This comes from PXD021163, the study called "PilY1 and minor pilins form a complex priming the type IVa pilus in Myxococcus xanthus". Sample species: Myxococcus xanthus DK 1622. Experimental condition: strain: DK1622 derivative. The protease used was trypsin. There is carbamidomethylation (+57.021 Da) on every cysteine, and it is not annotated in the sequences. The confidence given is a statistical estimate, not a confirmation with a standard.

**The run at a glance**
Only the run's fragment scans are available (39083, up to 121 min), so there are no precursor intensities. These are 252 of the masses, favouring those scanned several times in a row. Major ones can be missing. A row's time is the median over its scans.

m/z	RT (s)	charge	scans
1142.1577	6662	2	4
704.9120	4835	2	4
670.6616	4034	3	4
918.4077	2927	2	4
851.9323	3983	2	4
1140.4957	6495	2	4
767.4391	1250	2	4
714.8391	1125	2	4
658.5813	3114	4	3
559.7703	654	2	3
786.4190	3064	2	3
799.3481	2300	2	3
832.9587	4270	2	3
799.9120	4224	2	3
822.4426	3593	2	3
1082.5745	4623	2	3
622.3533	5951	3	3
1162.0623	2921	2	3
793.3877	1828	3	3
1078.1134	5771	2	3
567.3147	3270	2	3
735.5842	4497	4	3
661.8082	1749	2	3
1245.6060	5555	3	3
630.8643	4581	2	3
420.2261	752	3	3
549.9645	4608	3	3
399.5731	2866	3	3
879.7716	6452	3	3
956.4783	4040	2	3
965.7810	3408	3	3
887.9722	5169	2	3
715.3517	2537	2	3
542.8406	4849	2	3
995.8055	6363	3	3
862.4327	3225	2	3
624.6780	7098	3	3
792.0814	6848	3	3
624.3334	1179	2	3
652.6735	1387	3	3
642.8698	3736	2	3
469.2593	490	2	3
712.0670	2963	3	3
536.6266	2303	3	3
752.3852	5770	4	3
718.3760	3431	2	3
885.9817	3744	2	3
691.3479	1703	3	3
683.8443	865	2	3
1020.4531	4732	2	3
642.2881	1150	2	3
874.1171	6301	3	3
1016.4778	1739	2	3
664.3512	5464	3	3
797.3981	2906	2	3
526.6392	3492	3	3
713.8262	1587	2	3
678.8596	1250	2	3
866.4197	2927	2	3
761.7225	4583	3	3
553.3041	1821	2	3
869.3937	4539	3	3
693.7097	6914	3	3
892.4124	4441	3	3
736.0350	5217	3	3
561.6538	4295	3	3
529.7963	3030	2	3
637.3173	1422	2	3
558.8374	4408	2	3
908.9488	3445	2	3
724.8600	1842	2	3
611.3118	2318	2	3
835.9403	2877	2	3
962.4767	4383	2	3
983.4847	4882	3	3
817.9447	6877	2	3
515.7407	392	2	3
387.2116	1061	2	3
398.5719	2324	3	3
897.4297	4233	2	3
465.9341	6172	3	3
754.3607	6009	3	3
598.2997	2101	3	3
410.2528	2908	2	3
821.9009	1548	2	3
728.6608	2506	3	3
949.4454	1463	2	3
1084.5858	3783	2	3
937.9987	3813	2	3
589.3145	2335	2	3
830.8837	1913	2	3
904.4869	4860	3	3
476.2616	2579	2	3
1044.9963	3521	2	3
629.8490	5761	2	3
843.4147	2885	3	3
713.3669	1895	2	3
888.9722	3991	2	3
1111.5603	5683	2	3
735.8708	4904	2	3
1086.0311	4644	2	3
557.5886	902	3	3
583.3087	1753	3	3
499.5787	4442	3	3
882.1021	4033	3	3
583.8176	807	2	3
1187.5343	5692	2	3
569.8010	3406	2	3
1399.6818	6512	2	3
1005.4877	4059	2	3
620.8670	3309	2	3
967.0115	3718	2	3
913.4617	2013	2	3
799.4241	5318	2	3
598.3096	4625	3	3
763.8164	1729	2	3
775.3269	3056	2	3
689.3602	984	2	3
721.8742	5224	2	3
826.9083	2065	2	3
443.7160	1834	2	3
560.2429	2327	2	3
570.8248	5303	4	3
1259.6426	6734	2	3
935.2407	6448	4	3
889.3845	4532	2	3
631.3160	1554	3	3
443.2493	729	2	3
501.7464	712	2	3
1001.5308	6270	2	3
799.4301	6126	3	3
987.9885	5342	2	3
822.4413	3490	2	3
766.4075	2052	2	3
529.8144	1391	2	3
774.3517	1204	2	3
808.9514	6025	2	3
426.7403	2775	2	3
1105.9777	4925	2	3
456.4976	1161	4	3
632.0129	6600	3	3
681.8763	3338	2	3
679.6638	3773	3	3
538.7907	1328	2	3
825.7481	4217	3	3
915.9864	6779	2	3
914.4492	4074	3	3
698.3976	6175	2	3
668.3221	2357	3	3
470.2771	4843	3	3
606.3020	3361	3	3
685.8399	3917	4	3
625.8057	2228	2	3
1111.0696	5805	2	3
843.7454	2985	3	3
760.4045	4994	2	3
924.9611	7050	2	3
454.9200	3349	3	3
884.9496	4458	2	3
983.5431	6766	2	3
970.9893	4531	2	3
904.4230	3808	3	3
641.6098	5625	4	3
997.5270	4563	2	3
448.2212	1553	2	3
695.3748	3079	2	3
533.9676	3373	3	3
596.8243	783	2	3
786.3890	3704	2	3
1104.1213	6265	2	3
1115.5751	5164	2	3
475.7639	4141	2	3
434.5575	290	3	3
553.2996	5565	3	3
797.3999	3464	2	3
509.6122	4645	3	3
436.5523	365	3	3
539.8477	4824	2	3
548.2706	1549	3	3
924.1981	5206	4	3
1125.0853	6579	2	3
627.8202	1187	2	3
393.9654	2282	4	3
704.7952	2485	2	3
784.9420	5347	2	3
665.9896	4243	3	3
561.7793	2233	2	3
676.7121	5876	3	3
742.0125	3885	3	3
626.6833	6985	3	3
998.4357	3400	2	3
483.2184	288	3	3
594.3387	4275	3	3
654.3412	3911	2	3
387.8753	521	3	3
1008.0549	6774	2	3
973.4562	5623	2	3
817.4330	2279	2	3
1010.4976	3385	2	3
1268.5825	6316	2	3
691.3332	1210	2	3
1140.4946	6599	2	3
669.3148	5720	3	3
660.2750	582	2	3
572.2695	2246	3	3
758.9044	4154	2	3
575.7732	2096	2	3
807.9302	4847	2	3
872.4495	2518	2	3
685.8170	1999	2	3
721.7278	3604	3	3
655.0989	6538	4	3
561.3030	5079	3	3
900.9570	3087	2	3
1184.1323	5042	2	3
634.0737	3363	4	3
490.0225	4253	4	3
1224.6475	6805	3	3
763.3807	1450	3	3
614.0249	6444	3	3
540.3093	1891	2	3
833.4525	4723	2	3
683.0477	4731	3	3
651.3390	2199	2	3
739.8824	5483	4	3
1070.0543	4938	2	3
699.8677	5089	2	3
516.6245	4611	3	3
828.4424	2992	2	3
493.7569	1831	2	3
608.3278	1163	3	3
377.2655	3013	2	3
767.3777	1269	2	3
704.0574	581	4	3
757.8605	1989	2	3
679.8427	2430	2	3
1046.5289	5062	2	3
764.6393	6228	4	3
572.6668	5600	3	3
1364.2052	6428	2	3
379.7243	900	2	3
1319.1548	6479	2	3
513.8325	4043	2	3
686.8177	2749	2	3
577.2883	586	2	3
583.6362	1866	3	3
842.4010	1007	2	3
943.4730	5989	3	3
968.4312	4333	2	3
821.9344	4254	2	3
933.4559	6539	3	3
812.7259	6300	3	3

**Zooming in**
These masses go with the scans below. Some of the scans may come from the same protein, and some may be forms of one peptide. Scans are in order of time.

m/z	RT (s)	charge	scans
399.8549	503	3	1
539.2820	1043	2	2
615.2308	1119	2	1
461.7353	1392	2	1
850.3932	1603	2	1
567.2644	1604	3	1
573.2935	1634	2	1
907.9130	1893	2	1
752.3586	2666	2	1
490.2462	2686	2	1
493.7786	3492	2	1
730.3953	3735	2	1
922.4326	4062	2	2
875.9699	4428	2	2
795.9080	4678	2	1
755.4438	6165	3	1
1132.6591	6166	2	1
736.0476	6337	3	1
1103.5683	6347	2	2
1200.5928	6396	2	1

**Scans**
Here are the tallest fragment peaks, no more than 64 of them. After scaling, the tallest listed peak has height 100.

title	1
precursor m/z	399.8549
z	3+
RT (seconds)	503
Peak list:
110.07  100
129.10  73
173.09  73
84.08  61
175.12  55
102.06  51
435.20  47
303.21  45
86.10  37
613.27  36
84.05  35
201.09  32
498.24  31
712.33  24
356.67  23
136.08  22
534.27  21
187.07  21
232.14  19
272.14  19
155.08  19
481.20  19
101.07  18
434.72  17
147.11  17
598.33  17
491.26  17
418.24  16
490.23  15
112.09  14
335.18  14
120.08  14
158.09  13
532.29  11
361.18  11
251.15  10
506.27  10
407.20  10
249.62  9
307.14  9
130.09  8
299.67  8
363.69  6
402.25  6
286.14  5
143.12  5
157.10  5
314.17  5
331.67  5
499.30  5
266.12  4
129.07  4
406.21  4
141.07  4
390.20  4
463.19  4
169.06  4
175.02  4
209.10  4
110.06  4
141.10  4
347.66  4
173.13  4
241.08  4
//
Matched peaks: {"y1 +R": 175.12, "y2 +G": 232.14, "y3 +E": 361.18, "y4 +H": 498.24, "y4^2": 249.62, "y5 +D": 613.27, "y5^2": 307.14, "y6 +V": 712.33, "y6^2": 356.67, "y7^2 +V": 406.21, "y8^2 +G": 434.72, "b2 +AE": 201.09, "y1-NH3": 158.09, "y6-H2O^2": 347.66, "y9-H2O^2": 490.23, "a2": 173.09, "EGV internal": 286.14, "VVD internal": 314.17, "VDHE internal": 481.20, "imm(E-H2O)": 84.05, "imm(E)": 102.06, "imm(H)": 110.07, "imm(R-NH3)": 112.09}
Sequence: AEEGVVDHEGR, probability 0.99

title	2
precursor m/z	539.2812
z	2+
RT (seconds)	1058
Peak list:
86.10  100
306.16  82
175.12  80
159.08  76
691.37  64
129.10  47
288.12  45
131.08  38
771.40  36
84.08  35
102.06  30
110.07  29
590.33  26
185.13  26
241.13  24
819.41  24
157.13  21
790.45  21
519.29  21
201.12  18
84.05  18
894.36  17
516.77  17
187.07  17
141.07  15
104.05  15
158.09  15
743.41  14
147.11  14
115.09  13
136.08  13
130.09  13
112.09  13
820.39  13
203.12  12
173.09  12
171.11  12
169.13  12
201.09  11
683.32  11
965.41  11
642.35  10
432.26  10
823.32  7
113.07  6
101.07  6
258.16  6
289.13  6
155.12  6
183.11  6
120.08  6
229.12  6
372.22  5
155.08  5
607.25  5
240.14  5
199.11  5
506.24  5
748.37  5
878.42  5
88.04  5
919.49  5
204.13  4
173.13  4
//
Matched peaks: {"y1 +R": 175.12, "y4 +GSI": 432.26, "y5 +S": 519.29, "y6 +A": 590.33, "y7 +T": 691.37, "y8 +V": 790.45, "y9 +E": 919.49, "b2 +SA": 159.08, "b3 +E": 288.12, "y1-NH3": 158.09, "b2-H2O": 141.07, "a2": 131.08, "TA-H2O internal": 155.08, "TA internal": 173.09, "VT-CO internal": 173.13, "VT-H2O internal": 183.11, "AE internal": 201.09, "VT internal": 201.12, "EV internal": 229.12, "imm(E-H2O)": 84.05, "imm(L/I)": 86.10, "imm(E)": 102.06, "imm(R-NH3)": 112.09}
Sequence: SAEVTASGSIR, probability 0.99

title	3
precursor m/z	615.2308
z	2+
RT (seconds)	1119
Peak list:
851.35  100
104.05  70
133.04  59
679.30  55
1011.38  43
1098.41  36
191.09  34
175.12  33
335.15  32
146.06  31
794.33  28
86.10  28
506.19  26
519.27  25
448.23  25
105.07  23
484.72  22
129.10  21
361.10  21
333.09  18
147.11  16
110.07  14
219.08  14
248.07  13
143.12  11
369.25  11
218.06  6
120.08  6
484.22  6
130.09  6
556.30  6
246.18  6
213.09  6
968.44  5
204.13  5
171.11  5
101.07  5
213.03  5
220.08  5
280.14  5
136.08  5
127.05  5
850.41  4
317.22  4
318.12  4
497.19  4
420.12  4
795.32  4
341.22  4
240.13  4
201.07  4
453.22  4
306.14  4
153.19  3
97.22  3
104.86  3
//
Matched peaks: {"y1 +R": 175.12, "y2 +C": 335.15, "y3 +L": 448.23, "y4 +A": 519.27, "y5 +C": 679.30, "y6 +D": 794.33, "y7 +G": 851.35, "y8 +C": 1011.38, "y8^2": 506.19, "y9 +S": 1098.41, "b2 +MS": 219.08, "y2-NH3": 318.12, "y8-H2O^2": 497.19, "b2-H2O": 201.07, "b3-H2O": 361.10, "a2": 191.09, "CG internal": 218.06, "SC-CO internal": 220.08, "SC internal": 248.07, "CGD internal": 333.09, "SCGD internal": 420.12, "imm(L/I)": 86.10, "imm(M)": 104.05, "imm(C(cam))": 133.04}
Sequence: MSCGDCALCR, probability 0.99

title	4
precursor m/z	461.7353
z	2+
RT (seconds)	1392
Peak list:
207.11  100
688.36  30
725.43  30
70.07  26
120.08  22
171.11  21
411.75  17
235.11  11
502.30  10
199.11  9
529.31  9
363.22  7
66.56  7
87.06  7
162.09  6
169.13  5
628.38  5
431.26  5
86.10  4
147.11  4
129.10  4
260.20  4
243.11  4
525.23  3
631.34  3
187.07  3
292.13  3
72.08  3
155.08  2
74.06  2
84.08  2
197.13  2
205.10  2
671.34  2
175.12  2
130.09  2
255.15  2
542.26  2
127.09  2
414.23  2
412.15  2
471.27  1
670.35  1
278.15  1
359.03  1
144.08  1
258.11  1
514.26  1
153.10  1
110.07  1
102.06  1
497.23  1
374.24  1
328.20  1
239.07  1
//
Matched peaks: {"y1 +K": 147.11, "y2 +L": 260.20, "y3 +N": 374.24, "y4 +G": 431.26, "y5 +A": 502.30, "y6 +E": 631.34, "y7 +G": 688.36, "b2 +SF": 235.11, "b3 +G": 292.13, "y1-H2O": 129.10, "y1-NH3": 130.09, "y4-NH3": 414.23, "y7-H2O": 670.35, "y7-NH3": 671.34, "a2": 207.11, "GE internal": 187.07, "FG internal": 205.10, "AGN internal": 243.11, "GEA internal": 258.11, "imm(K-NH3)": 84.08, "imm(L/I)": 86.10, "imm(N)": 87.06, "imm(E)": 102.06, "imm(F)": 120.08}
Sequence: SFGEAGNLK, probability 0.99

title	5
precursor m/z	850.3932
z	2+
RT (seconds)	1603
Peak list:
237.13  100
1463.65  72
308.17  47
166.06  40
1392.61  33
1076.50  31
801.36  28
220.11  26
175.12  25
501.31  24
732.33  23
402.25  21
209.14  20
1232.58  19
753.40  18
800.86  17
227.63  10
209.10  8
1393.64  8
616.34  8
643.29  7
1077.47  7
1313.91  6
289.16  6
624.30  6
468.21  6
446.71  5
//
Matched peaks: {"y1 +R": 175.12, "y2 +N": 289.16, "y3 +I": 402.25, "y4 +V": 501.31, "y5 +D": 616.34, "y6 +H": 753.40, "y8 +CY": 1076.50, "y10 +GV": 1232.58, "y11 +C": 1392.61, "y12 +A": 1463.65, "y12^2": 732.33, "y13^2 +H": 800.86, "b2 +VH": 237.13, "b3 +A": 308.17, "b4 +C": 468.21, "b6 +GV": 624.30, "a2": 209.14, "HA internal": 209.10, "y13^2 M+1": 801.36}
Sequence: VHACGVCYHDVINR, probability 0.99

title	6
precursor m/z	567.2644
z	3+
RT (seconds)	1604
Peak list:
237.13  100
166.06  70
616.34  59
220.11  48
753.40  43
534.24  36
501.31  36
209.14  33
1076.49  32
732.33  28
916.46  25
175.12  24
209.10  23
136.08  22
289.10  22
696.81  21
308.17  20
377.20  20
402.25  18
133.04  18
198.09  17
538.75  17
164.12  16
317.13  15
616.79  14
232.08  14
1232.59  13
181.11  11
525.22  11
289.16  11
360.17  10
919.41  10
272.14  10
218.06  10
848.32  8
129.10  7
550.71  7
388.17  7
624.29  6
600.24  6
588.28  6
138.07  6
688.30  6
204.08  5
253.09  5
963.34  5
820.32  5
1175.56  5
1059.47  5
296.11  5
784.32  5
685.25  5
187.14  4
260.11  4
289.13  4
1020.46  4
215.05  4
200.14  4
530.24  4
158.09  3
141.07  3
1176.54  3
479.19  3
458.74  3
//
The same neutral mass as scan 5, in a different charge state and at about the same time. Shared peaks include scan 5's y2, y3, y4, y5, y6, y8, y10 and y12^2.
Matched peaks: {"y1 +R": 175.12, "y2 +N": 289.16, "y3 +I": 402.25, "y4 +V": 501.31, "y5 +D": 616.34, "y6 +H": 753.40, "y6^2": 377.20, "y7 +Y": 916.46, "y7^2": 458.74, "y8 +C": 1076.49, "y8^2": 538.75, "y9 +V": 1175.56, "y9^2": 588.28, "y10 +G": 1232.59, "y10^2": 616.79, "y11^2 +C": 696.81, "y12^2 +A": 732.33, "y13^3 +H": 534.24, "b2 +VH": 237.13, "b3 +A": 308.17, "b5 +CG": 525.22, "b6 +V": 624.29, "b7 +C": 784.32, "b10^2 +YHD": 600.24, "y1-NH3": 158.09, "y2-NH3": 272.14, "y8-NH3": 1059.47, "y8-NH3^2": 530.24, "y11-NH3^2": 688.30, "a2": 209.14, "HA-CO internal": 181.11, "AC-CO internal": 204.08, "HA internal": 209.10, "CG internal": 218.06, "AC internal": 232.08, "HD internal": 253.09, "ACG internal": 289.10, "CGV internal": 317.13, "ACGV internal": 388.17, "imm(C(cam))": 133.04, "imm(Y)": 136.08}
Sequence: VHACGVCYHDVINR, probability 0.99

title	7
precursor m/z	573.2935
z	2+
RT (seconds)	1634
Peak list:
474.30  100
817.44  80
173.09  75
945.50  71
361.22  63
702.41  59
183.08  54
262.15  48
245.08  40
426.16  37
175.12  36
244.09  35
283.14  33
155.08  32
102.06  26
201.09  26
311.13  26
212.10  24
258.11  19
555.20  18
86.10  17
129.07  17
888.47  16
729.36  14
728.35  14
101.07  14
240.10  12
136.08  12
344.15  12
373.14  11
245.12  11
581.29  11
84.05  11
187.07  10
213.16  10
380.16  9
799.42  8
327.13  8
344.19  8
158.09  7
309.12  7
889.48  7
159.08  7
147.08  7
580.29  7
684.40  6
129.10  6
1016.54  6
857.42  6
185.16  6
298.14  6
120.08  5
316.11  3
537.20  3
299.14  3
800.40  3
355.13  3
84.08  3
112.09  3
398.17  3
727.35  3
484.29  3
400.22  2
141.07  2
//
Matched peaks: {"y1 +R": 175.12, "y2 +S": 262.15, "y3 +V": 361.22, "y4 +I": 474.30, "y6 +EV": 702.41, "y7 +D": 817.44, "y9 +GA": 945.50, "y10 +A": 1016.54, "b2 +EA": 201.09, "b3 +G": 258.11, "y1-NH3": 158.09, "y2-NH3": 245.12, "y3-NH3": 344.19, "y6-H2O": 684.40, "y7-H2O": 799.42, "y7-H2O^2": 400.22, "b2-H2O": 183.08, "b3-H2O": 240.10, "b4-H2O": 311.13, "b5-H2O": 426.16, "b6-H2O": 555.20, "a1": 102.06, "a2": 173.09, "AG-CO internal": 101.07, "AG internal": 129.07, "AD-CO internal": 159.08, "VI-CO internal": 185.16, "AD internal": 187.07, "VI internal": 213.16, "GAD internal": 244.09, "DE internal": 245.08, "ADE internal": 316.11, "DEV internal": 344.15, "GADE internal": 373.14, "imm(E-H2O)": 84.05, "imm(L/I)": 86.10, "imm(R-NH3)": 112.09}
Sequence: EAGADEVIVSR, probability 0.99

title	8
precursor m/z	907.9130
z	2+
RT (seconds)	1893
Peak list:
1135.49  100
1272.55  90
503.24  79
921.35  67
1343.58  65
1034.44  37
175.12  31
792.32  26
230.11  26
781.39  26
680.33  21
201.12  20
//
Matched peaks: {"y1 +R": 175.12, "y4 +PCA": 503.24, "y6 +CE": 792.32, "y7 +E": 921.35, "y8 +L": 1034.44, "y9 +T": 1135.49, "y10 +H": 1272.55, "y11 +A": 1343.58, "b3 +AAS": 230.11, "b7": 680.33, "b8 +T": 781.39, "SL internal": 201.12}
Sequence: AASLEAHTLECEPCAR, probability 0.99

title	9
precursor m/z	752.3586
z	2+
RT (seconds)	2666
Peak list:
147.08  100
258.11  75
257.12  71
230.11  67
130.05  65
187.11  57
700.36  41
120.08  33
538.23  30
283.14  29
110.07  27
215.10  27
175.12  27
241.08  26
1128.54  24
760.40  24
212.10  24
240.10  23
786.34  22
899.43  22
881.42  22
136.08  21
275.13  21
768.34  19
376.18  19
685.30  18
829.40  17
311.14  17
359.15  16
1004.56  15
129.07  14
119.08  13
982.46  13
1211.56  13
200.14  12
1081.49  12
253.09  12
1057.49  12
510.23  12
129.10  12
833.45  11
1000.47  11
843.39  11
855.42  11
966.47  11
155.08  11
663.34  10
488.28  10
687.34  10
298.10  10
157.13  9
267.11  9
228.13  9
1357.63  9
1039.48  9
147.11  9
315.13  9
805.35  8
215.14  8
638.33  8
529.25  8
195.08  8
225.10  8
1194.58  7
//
Matched peaks: {"y1 +Q": 147.08, "y2 +Q": 275.13, "y3 +T": 376.18, "b2 +DV": 215.10, "b5 +AN[Deamidated]H": 538.23, "b6 +F": 685.30, "b7 +T": 786.34, "b8 +I": 899.43, "b9 +T": 1000.47, "b10 +G": 1057.49, "b10^2": 529.25, "b11 +A": 1128.54, "b13 +TQ": 1357.63, "y1-H2O": 129.07, "y1-NH3": 130.05, "y2-H2O": 257.12, "y2-NH3": 258.11, "y3-NH3": 359.15, "y7-H2O": 700.36, "b7-H2O": 768.34, "b8-H2O": 881.42, "b9-H2O": 982.46, "b10-H2O": 1039.48, "b12-H2O": 1211.56, "a2": 187.11, "a5": 510.23, "TQ-H2O internal": 212.10, "TI internal": 215.14, "N[Deamidated]H-CO internal": 225.10, "TQ internal": 230.11, "N[Deamidated]H internal": 253.09, "imm(H)": 110.07, "imm(F)": 120.08}
Sequence: DVAN[Deamidated]HFTITGATQQ, probability 0.95

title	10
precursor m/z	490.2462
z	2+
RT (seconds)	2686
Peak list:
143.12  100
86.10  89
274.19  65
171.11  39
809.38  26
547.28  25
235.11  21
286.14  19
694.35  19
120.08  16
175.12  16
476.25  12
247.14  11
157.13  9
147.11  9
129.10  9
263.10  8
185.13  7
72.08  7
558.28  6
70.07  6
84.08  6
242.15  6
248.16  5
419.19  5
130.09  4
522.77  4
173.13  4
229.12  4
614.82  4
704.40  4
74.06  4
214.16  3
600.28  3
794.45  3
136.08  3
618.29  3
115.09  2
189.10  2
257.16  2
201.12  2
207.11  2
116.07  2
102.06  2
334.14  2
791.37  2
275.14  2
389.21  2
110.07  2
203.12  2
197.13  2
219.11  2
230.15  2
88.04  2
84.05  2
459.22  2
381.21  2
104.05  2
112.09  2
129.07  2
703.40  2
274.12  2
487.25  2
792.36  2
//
Matched peaks: {"y1 +R": 175.12, "y2 +V": 274.19, "y3 +D": 389.21, "y4 +S": 476.25, "y5 +A": 547.28, "y6 +F": 694.35, "y7 +D": 809.38, "b2 +GL": 171.11, "b3 +D": 286.14, "y2-NH3": 257.16, "y4-NH3": 459.22, "y7-H2O": 791.37, "y7-NH3": 792.36, "a2": 143.12, "LD-CO internal": 201.12, "FA internal": 219.11, "LD internal": 229.12, "DF-CO internal": 235.11, "DF internal": 263.10, "DFA internal": 334.14, "imm(V)": 72.08, "imm(L/I)": 86.10, "imm(D)": 88.04, "imm(R-NH3)": 112.09, "imm(F)": 120.08}
Sequence: GLDFASDVR, probability 0.99

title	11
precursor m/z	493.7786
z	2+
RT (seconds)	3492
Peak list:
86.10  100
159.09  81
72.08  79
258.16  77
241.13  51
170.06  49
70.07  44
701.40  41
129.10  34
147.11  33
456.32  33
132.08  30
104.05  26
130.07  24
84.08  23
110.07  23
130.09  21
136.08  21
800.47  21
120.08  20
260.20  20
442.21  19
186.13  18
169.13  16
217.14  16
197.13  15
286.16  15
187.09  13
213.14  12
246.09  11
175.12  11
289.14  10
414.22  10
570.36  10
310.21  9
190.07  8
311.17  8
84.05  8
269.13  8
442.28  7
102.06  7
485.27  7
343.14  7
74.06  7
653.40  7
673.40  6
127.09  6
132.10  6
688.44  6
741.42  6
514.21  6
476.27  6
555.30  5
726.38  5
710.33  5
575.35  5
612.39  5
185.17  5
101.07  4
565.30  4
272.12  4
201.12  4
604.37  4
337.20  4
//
Matched peaks: {"y1 +K": 147.11, "y2 +I": 260.20, "y4 +PV": 456.32, "y5 +N": 570.36, "y6 +M": 701.40, "y7 +V": 800.47, "b2 +WV": 286.16, "y1-H2O": 129.10, "y1-NH3": 130.09, "b4-NH3": 514.21, "b6-NH3": 710.33, "a2": 258.16, "p-NH3^2": 485.27, "PV-CO internal": 169.13, "PV internal": 197.13, "MN internal": 246.09, "PVI internal": 310.21, "NPV internal": 311.17, "MNP internal": 343.14, "VMNP internal": 442.21, "imm(P)": 70.07, "imm(V)": 72.08, "imm(K-NH3)": 84.08, "imm(L/I)": 86.10, "imm(M)": 104.05, "imm(W)": 159.09}
Sequence: WVMNPVIK, probability 0.99

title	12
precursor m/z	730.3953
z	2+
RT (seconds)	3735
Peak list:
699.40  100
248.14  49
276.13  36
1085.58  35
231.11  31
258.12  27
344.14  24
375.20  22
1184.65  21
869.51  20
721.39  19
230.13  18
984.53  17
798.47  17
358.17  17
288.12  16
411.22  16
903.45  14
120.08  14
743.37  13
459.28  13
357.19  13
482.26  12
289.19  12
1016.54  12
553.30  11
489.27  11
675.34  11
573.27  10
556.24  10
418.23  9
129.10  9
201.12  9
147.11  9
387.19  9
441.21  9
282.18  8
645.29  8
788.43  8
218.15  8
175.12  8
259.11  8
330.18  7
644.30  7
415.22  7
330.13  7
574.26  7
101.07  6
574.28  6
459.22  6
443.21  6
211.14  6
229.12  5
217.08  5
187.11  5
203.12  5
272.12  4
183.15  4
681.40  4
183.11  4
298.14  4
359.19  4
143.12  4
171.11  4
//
Matched peaks: {"y1 +K": 147.11, "y2 +A": 218.15, "y3 +A": 289.19, "y4 +E": 418.23, "y5 +A": 489.27, "y7 +PL": 699.40, "y8 +V": 798.47, "y9 +A": 869.51, "y10 +D": 984.53, "y11 +T": 1085.58, "y12 +V": 1184.65, "b2 +QF": 276.13, "b3 +V": 375.20, "y1-H2O": 129.10, "y2-NH3": 201.12, "y7-H2O": 681.40, "b2-H2O": 258.12, "b2-NH3": 259.11, "b3-H2O": 357.19, "b3-NH3": 358.17, "b4-NH3": 459.22, "b5-H2O": 573.27, "b5-NH3": 574.26, "b6-H2O": 644.30, "b6-NH3": 645.29, "b7-H2O": 743.37, "a1": 101.07, "a2": 248.14, "p-H2O^2": 721.39, "AV-CO internal": 143.12, "AV internal": 171.11, "PL-CO internal": 183.15, "PL internal": 211.14, "TD internal": 217.08, "AEA internal": 272.12, "PLA internal": 282.18, "TDA internal": 288.12, "VTDA internal": 387.19, "PLAE internal": 411.22, "PLAEA internal": 482.26, "PLAEAA internal": 553.30, "imm(F)": 120.08}
Sequence: QFVTDAVPLAEAAK, probability 0.99

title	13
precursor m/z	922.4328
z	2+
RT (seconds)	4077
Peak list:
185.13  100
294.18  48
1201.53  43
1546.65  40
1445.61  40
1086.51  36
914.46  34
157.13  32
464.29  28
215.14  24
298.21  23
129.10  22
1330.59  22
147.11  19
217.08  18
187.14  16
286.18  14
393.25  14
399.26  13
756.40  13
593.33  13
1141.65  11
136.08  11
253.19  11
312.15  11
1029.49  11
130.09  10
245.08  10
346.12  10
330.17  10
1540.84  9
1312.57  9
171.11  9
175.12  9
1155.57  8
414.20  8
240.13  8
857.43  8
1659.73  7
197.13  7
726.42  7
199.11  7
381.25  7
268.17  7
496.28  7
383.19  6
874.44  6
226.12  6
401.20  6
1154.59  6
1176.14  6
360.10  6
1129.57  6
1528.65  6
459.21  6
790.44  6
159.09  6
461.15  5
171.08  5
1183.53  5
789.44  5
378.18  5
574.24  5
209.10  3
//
Matched peaks: {"y1 +K": 147.11, "y2 +F": 294.18, "y3 +V": 393.25, "y4 +A": 464.29, "y5 +E": 593.33, "y6 +Y": 756.40, "y7 +T": 857.43, "y8 +G": 914.46, "y9 +D": 1029.49, "y10 +G": 1086.51, "y11 +D": 1201.53, "y12 +E": 1330.59, "y13 +D": 1445.61, "y14 +T": 1546.65, "y15 +L": 1659.73, "b2 +LA": 185.13, "b3 +L": 298.21, "b4 +T": 399.26, "y1-H2O": 129.10, "y1-NH3": 130.09, "y11-H2O": 1183.53, "y12-H2O": 1312.57, "y14-H2O": 1528.65, "b4-H2O": 381.25, "b5-H2O": 496.28, "a2": 157.13, "AV internal": 171.11, "LT-CO internal": 187.14, "LT-H2O internal": 197.13, "LT internal": 215.14, "TD internal": 217.08, "DE internal": 245.08, "ALT-H2O internal": 268.17, "ALT internal": 286.18, "LTD-H2O internal": 312.15, "LTD internal": 330.17, "TDE internal": 346.12, "DED internal": 360.10, "ALTD internal": 401.20, "LTDE internal": 459.21, "TDED internal": 461.15, "imm(Y)": 136.08}
Sequence: LALTDEDGDGTYEAVFK, probability 0.99

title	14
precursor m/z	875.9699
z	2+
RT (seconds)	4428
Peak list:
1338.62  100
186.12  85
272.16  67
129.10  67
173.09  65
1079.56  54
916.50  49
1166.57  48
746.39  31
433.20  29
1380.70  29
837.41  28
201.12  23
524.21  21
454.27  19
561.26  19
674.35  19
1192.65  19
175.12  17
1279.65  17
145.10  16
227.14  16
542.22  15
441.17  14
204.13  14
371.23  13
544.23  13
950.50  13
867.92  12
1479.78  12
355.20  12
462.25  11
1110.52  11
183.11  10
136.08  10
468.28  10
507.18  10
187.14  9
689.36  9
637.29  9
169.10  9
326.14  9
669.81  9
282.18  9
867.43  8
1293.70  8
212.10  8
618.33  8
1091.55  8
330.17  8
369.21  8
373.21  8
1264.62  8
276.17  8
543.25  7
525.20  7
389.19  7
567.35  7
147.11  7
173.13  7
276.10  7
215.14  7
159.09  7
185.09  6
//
Matched peaks: {"y1 +K": 147.11, "y2 +G": 204.13, "y5 +GGD": 433.20, "y6 +Q": 561.26, "y7 +L": 674.35, "y8 +Y": 837.41, "y9 +I": 950.50, "y11 +SE": 1166.57, "y12 +I": 1279.65, "y13 +T": 1380.70, "y14 +V": 1479.78, "b2 +TA": 173.09, "b3 +V": 272.16, "b4 +V": 371.23, "y1-H2O": 129.10, "y2-H2O": 186.12, "y6-H2O": 543.25, "y6-NH3": 544.23, "b5-H2O": 454.27, "b6-H2O": 567.35, "a2": 145.10, "VT-CO internal": 173.13, "VT-H2O internal": 183.11, "TI-CO internal": 187.14, "VT internal": 201.12, "TI internal": 215.14, "ISE internal": 330.17, "imm(Y)": 136.08}
Sequence: TAVVTISEIYLQGGDGK, probability 0.90

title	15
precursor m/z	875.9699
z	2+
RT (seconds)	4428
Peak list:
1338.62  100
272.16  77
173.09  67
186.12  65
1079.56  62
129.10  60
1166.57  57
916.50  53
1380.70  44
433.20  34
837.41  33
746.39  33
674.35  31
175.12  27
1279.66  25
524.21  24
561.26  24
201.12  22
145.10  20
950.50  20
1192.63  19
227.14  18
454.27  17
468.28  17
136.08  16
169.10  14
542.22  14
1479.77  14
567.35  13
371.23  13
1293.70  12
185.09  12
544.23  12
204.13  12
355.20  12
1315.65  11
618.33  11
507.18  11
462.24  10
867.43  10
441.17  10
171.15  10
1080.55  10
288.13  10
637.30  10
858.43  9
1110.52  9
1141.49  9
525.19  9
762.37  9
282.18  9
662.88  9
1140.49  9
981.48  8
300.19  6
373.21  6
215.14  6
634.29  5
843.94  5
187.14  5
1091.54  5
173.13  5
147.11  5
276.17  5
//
Same precursor as scan 14 and at about the same time. Shared peaks include scan 14's y6, y7, y8, y9, y11, y12, y13 and y14.
Matched peaks: {"y1 +K": 147.11, "y2 +G": 204.13, "y5 +GGD": 433.20, "y6 +Q": 561.26, "y7 +L": 674.35, "y8 +Y": 837.41, "y9 +I": 950.50, "y11 +SE": 1166.57, "y12 +I": 1279.66, "y13 +T": 1380.70, "y14 +V": 1479.77, "b2 +TA": 173.09, "b3 +V": 272.16, "b4 +V": 371.23, "y1-H2O": 129.10, "y2-H2O": 186.12, "y6-NH3": 544.23, "b5-H2O": 454.27, "b6-H2O": 567.35, "a2": 145.10, "VT-CO internal": 173.13, "TI-CO internal": 187.14, "VT internal": 201.12, "TI internal": 215.14, "VVT-H2O internal": 282.18, "VVT internal": 300.19, "imm(Y)": 136.08}
Sequence: TAVVTISEIYLQGGDGK, probability 0.90

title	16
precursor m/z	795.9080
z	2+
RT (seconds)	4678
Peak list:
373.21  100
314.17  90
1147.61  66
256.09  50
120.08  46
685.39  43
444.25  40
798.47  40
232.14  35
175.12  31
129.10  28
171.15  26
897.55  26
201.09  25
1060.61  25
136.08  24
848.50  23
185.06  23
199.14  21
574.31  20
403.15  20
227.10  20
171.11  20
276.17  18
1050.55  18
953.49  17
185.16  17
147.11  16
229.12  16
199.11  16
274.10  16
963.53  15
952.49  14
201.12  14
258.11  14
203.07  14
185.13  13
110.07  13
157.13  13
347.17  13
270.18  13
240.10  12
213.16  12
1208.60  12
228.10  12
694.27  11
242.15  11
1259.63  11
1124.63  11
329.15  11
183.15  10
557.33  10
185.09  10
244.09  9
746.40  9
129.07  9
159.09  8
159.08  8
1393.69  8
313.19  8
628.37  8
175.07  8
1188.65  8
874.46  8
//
Matched peaks: {"y1 +K": 147.11, "y3 +PE": 373.21, "y4 +A": 444.25, "y5 +L": 557.33, "y6 +A": 628.37, "y7 +G": 685.39, "y8 +L": 798.47, "y9 +V": 897.55, "y10 +Y": 1060.61, "b2 +DS": 203.07, "b3 +A": 274.10, "b6 +EQY": 694.27, "y1-H2O": 129.10, "b2-H2O": 185.06, "b3-H2O": 256.09, "a2": 175.07, "LGA internal": 242.15, "VLG internal": 270.18, "GALA internal": 313.19, "AEQ internal": 329.15, "imm(Y)": 136.08}
Sequence: DSAEQYVLGALAPEK, probability 0.99

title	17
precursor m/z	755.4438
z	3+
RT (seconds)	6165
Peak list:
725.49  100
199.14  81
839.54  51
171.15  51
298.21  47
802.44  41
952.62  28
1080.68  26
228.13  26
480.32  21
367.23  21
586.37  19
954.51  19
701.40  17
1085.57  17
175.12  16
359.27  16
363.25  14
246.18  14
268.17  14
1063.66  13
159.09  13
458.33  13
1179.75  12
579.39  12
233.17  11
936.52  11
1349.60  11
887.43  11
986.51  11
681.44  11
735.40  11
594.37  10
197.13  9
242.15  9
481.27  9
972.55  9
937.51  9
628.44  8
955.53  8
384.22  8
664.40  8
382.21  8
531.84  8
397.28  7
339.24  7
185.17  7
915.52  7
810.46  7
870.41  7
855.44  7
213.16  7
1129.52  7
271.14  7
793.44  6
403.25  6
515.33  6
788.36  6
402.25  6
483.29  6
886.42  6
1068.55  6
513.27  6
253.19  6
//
Matched peaks: {"y2 +VK": 246.18, "y3 +I": 359.27, "y4 +V": 458.33, "y6 +GL": 628.44, "y7 +P": 725.49, "y7^2": 363.25, "y8 +N": 839.54, "y9 +L": 952.62, "y10 +Q": 1080.68, "y11 +V": 1179.75, "b2 +VV": 199.14, "b3 +V": 298.21, "b4 +V": 397.28, "b7 +GNL": 681.44, "b8 +E": 810.46, "b11 +SGM": 1085.57, "y10-NH3": 1063.66, "b7-NH3": 664.40, "b8-NH3": 793.44, "b10-H2O": 936.52, "b10-NH3": 937.51, "b11-NH3": 1068.55, "a2": 171.15, "LV-CO internal": 185.17, "LV internal": 213.16, "NL internal": 228.13, "QL internal": 242.15, "PGL internal": 268.17, "VGN internal": 271.14, "PGLV internal": 367.23, "LNPG internal": 382.21, "VGNL internal": 384.22, "PGLVI internal": 480.32, "PGLVIV internal": 579.39}
Sequence: VVVVGNLESGMVQLNPGLVIVK, probability 0.99
Likely co-fragmented peptide: STWNFHLGGEYGITDALQVR/3 at m/z 755.37, with y1 175.12, y3 402.25, y4 515.33, y5 586.37, y6 701.40, y7 802.44, b7 886.42, y8 915.52, y9 972.55, b12 1349.60

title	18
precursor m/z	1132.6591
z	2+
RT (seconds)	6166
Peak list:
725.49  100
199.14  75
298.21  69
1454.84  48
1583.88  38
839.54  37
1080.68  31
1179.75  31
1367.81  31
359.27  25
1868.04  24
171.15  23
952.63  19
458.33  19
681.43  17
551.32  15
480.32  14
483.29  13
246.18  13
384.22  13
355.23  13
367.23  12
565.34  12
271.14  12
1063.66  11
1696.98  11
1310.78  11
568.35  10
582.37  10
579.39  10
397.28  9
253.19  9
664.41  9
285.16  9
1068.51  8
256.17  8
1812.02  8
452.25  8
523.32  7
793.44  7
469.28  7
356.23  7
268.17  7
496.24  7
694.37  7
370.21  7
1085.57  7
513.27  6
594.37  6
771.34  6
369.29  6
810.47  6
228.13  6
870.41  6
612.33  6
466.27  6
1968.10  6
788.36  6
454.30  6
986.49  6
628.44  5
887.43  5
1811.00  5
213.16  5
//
Same neutral mass as scan 17, in a different charge state and at about the same time. Recurring here: that scan's y2, y3, y4, y6, y7, y8, y10 and y11.
Matched peaks: {"y2 +VK": 246.18, "y3 +I": 359.27, "y4 +V": 458.33, "y6 +GL": 628.44, "y7 +P": 725.49, "y8 +N": 839.54, "y10 +QL": 1080.68, "y11 +V": 1179.75, "y12 +M": 1310.78, "y13 +G": 1367.81, "y14 +S": 1454.84, "y15 +E": 1583.88, "y16 +L": 1696.98, "y17 +N": 1811.00, "y18 +G": 1868.04, "b2 +VV": 199.14, "b3 +V": 298.21, "b4 +V": 397.28, "b5 +G": 454.30, "b6 +N": 568.35, "b7 +L": 681.43, "b8 +E": 810.47, "b11 +SGM": 1085.57, "y10-NH3": 1063.66, "b6-NH3": 551.32, "b7-NH3": 664.41, "b8-NH3": 793.44, "a2": 171.15, "a4": 369.29, "LV internal": 213.16, "NL internal": 228.13, "VVG internal": 256.17, "PGL internal": 268.17, "VGN internal": 271.14, "GNL internal": 285.16, "VVVG internal": 355.23, "PGLV internal": 367.23, "VVGN internal": 370.21, "VGNL internal": 384.22, "PGLVI internal": 480.32, "PGLVIV internal": 579.39}
Sequence: VVVVGNLESGMVQLNPGLVIVK, probability 0.99

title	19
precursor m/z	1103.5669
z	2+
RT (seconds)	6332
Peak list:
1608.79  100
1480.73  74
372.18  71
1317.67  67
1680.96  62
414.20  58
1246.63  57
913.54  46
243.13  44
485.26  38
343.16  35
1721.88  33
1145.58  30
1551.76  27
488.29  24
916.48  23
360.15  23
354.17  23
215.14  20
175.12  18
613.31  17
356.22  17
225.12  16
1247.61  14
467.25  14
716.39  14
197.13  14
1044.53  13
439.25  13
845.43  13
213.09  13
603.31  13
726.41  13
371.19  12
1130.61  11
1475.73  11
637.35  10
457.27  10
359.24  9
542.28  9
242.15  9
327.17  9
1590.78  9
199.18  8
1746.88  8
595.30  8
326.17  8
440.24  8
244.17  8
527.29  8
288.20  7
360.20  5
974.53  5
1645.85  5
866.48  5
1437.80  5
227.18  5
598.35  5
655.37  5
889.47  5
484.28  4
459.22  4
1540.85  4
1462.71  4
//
Matched peaks: {"y1 +R": 175.12, "y2 +L": 288.20, "y3 +A": 359.24, "y4 +E": 488.29, "y5 +D": 603.31, "y6 +L": 716.39, "y7 +E": 845.43, "y8 +A": 916.48, "y9 +Q": 1044.53, "y10 +T": 1145.58, "y11 +T": 1246.63, "y12 +A": 1317.67, "y13 +Y": 1480.73, "y14 +A": 1551.76, "y15 +G": 1608.79, "y16 +L": 1721.88, "b2 +EL": 243.13, "b3 +E": 372.18, "b4 +I": 485.26, "b5 +L": 598.35, "b6 +G": 655.37, "b7 +A": 726.41, "b8 +Y": 889.47, "y13-H2O": 1462.71, "y15-H2O": 1590.78, "b2-H2O": 225.12, "b3-H2O": 354.17, "b4-H2O": 467.25, "b6-H2O": 637.35, "a2": 215.14, "IL-CO internal": 199.18, "IL internal": 227.18, "LGA internal": 242.15, "LEI internal": 356.22}
Sequence: ELEILGAYATTQAELDEALR, probability 0.99
Likely co-fragmented peptide: DVQAIPTGSISLDIALGVGGVPK/2 at m/z 1104.12, with y2 244.17, b3 343.16, b4 414.20, b5 527.29, y18 1680.96

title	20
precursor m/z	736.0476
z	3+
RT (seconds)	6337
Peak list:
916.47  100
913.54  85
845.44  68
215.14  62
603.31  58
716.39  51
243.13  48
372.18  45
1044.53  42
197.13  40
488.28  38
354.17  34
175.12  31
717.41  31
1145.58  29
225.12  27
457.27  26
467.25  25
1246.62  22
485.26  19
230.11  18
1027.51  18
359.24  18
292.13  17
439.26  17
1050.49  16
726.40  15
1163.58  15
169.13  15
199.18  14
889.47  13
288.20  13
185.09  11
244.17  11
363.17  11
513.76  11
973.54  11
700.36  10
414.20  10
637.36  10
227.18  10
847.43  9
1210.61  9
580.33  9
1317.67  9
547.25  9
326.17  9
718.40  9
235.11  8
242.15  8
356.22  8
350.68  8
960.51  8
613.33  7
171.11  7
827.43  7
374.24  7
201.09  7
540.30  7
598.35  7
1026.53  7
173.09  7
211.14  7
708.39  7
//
The same neutral mass as scan 19, at another charge and at about the same time. Shared peaks include that scan's y5, y6, y7, y8, y9, y10, y11 and y12.
Matched peaks: {"y1 +R": 175.12, "y2 +L": 288.20, "y3 +A": 359.24, "y4 +E": 488.28, "y5 +D": 603.31, "y6 +L": 716.39, "y7 +E": 845.44, "y8 +A": 916.47, "y9 +Q": 1044.53, "y10 +T": 1145.58, "y11 +T": 1246.62, "y12 +A": 1317.67, "b2 +EL": 243.13, "b3 +E": 372.18, "b4 +I": 485.26, "b5 +L": 598.35, "b7 +GA": 726.40, "b8 +Y": 889.47, "b9 +A": 960.51, "y7-H2O": 827.43, "y9-H2O": 1026.53, "y9-NH3": 1027.51, "y9-H2O^2": 513.76, "b2-H2O": 225.12, "b3-H2O": 354.17, "b4-H2O": 467.25, "b5-H2O": 580.33, "b6-H2O": 637.36, "b7-H2O": 708.39, "a2": 215.14, "LG internal": 171.11, "AT internal": 173.09, "IL-CO internal": 199.18, "AE internal": 201.09, "IL internal": 227.18, "TQ internal": 230.11, "AY internal": 235.11, "LGA internal": 242.15, "GAY internal": 292.13, "LEI internal": 356.22, "GAYA internal": 363.17}
Sequence: ELEILGAYATTQAELDEALR, probability 0.99

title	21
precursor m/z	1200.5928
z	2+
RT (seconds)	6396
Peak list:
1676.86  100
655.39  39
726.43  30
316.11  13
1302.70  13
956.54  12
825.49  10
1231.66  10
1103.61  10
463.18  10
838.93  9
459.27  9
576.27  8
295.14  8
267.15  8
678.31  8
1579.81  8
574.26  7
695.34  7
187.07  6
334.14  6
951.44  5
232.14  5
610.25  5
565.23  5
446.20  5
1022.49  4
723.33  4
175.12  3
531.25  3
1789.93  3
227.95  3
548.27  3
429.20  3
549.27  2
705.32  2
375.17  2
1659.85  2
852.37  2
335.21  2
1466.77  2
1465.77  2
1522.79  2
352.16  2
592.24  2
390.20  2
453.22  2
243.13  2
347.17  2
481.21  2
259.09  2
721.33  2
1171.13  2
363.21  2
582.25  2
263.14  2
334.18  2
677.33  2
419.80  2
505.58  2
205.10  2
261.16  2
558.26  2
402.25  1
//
Matched peaks: {"y1 +R": 175.12, "y2 +G": 232.14, "y4 +GL": 402.25, "y5 +G": 459.27, "y7 +PV": 655.39, "y8 +A": 726.43, "y9 +V": 825.49, "y10 +M": 956.54, "y11 +F": 1103.61, "y12 +Q": 1231.66, "y13 +A": 1302.70, "y14 +Y": 1465.77, "y15 +G": 1522.79, "y16 +G": 1579.81, "y17 +P": 1676.86, "y17^2": 838.93, "y18 +L": 1789.93, "b2 +FF": 295.14, "b3 +G": 352.16, "b4 +E": 481.21, "b5 +E": 610.25, "b6 +L": 723.33, "y17-NH3": 1659.85, "b5-H2O": 592.24, "b6-H2O": 705.32, "a2": 267.15, "a4": 453.22, "a5": 582.25, "a6": 695.34, "GE internal": 187.07, "FG internal": 205.10, "EL internal": 243.13, "EE internal": 259.09, "GEE internal": 316.11, "FGE internal": 334.14, "AQF internal": 347.17, "PGGY internal": 375.17, "GEEL internal": 429.20, "PGGYA internal": 446.20, "FGEE internal": 463.18, "PGGYAQ internal": 574.26, "y14 M+1": 1466.77}
Sequence: FFGEELPGGYAQFMVAPVGGLGR via the M+1 peak, probability 0.99

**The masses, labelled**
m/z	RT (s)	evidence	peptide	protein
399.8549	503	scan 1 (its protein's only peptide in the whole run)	AEEGVVDHEGR	Cholesterol oxidase (Q1DC67) (rests on one peptide)
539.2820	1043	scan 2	SAEVTASGSIR	DUF4382 domain-containing protein (Q1D645)
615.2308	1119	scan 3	MSCGDCALCR	Oxidoreductase, zinc-binding dehydrogenase family (Q1D4I2)
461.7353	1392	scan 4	SFGEAGNLK	Oxidoreductase, zinc-binding dehydrogenase family (Q1D4I2)
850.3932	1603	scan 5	VHACGVCYHDVINR	Oxidoreductase, zinc-binding dehydrogenase family (Q1D4I2)
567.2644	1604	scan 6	VHACGVCYHDVINR	Oxidoreductase, zinc-binding dehydrogenase family (Q1D4I2)
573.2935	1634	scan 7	EAGADEVIVSR	Oxidoreductase, zinc-binding dehydrogenase family (Q1D4I2)
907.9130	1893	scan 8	AASLEAHTLECEPCAR	Uncharacterized protein (Q1DC58)
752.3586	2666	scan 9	DVAN[Deamidated]HFTITGATQQ	DUF4382 domain-containing protein (Q1D645)
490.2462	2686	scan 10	GLDFASDVR	Oxidoreductase, zinc-binding dehydrogenase family (Q1D4I2)
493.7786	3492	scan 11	WVMNPVIK	DUF4382 domain-containing protein (Q1D645)
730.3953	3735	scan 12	QFVTDAVPLAEAAK	Oxidoreductase, zinc-binding dehydrogenase family (Q1D4I2)
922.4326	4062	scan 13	LALTDEDGDGTYEAVFK	DUF4382 domain-containing protein (Q1D645)
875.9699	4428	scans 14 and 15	TAVVTISEIYLQGGDGK	DUF4382 domain-containing protein (Q1D645)
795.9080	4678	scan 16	DSAEQYVLGALAPEK	Uncharacterized protein (Q1DC58)
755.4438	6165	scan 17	VVVVGNLESGMVQLNPGLVIVK	Oxidoreductase, zinc-binding dehydrogenase family (Q1D4I2)
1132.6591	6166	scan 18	VVVVGNLESGMVQLNPGLVIVK	Oxidoreductase, zinc-binding dehydrogenase family (Q1D4I2)
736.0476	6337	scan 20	ELEILGAYATTQAELDEALR	Oxidoreductase, zinc-binding dehydrogenase family (Q1D4I2)
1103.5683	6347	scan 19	ELEILGAYATTQAELDEALR	Oxidoreductase, zinc-binding dehydrogenase family (Q1D4I2)
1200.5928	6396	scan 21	FFGEELPGGYAQFMVAPVGGLGR via the M+1 peak	Oxidoreductase, zinc-binding dehydrogenase family (Q1D4I2)

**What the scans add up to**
- Scans 2, 9, 11, 13, 14 and 15: 5 peptides of DUF4382 domain-containing protein (MXAN_3691, Q1D645). These scans cover residues 91-107, 233-251, 289-305 and 341-354 of its 354 residues.
- Scans 3, 4, 5, 6, 7, 10, 12, 17, 18, 19, 20 and 21: 9 peptides of Oxidoreductase, zinc-binding dehydrogenase family (MXAN_4266, Q1D4I2). These scans cover residues 8-16, 34-47, 90-99, 112-134, 209-228, 261-302 and 311-324 of its 345 residues.
- Scans 8 and 16: 2 peptides of Uncharacterized protein (MXAN_1513, Q1DC58). These scans cover residues 9-39 of its 184 residues.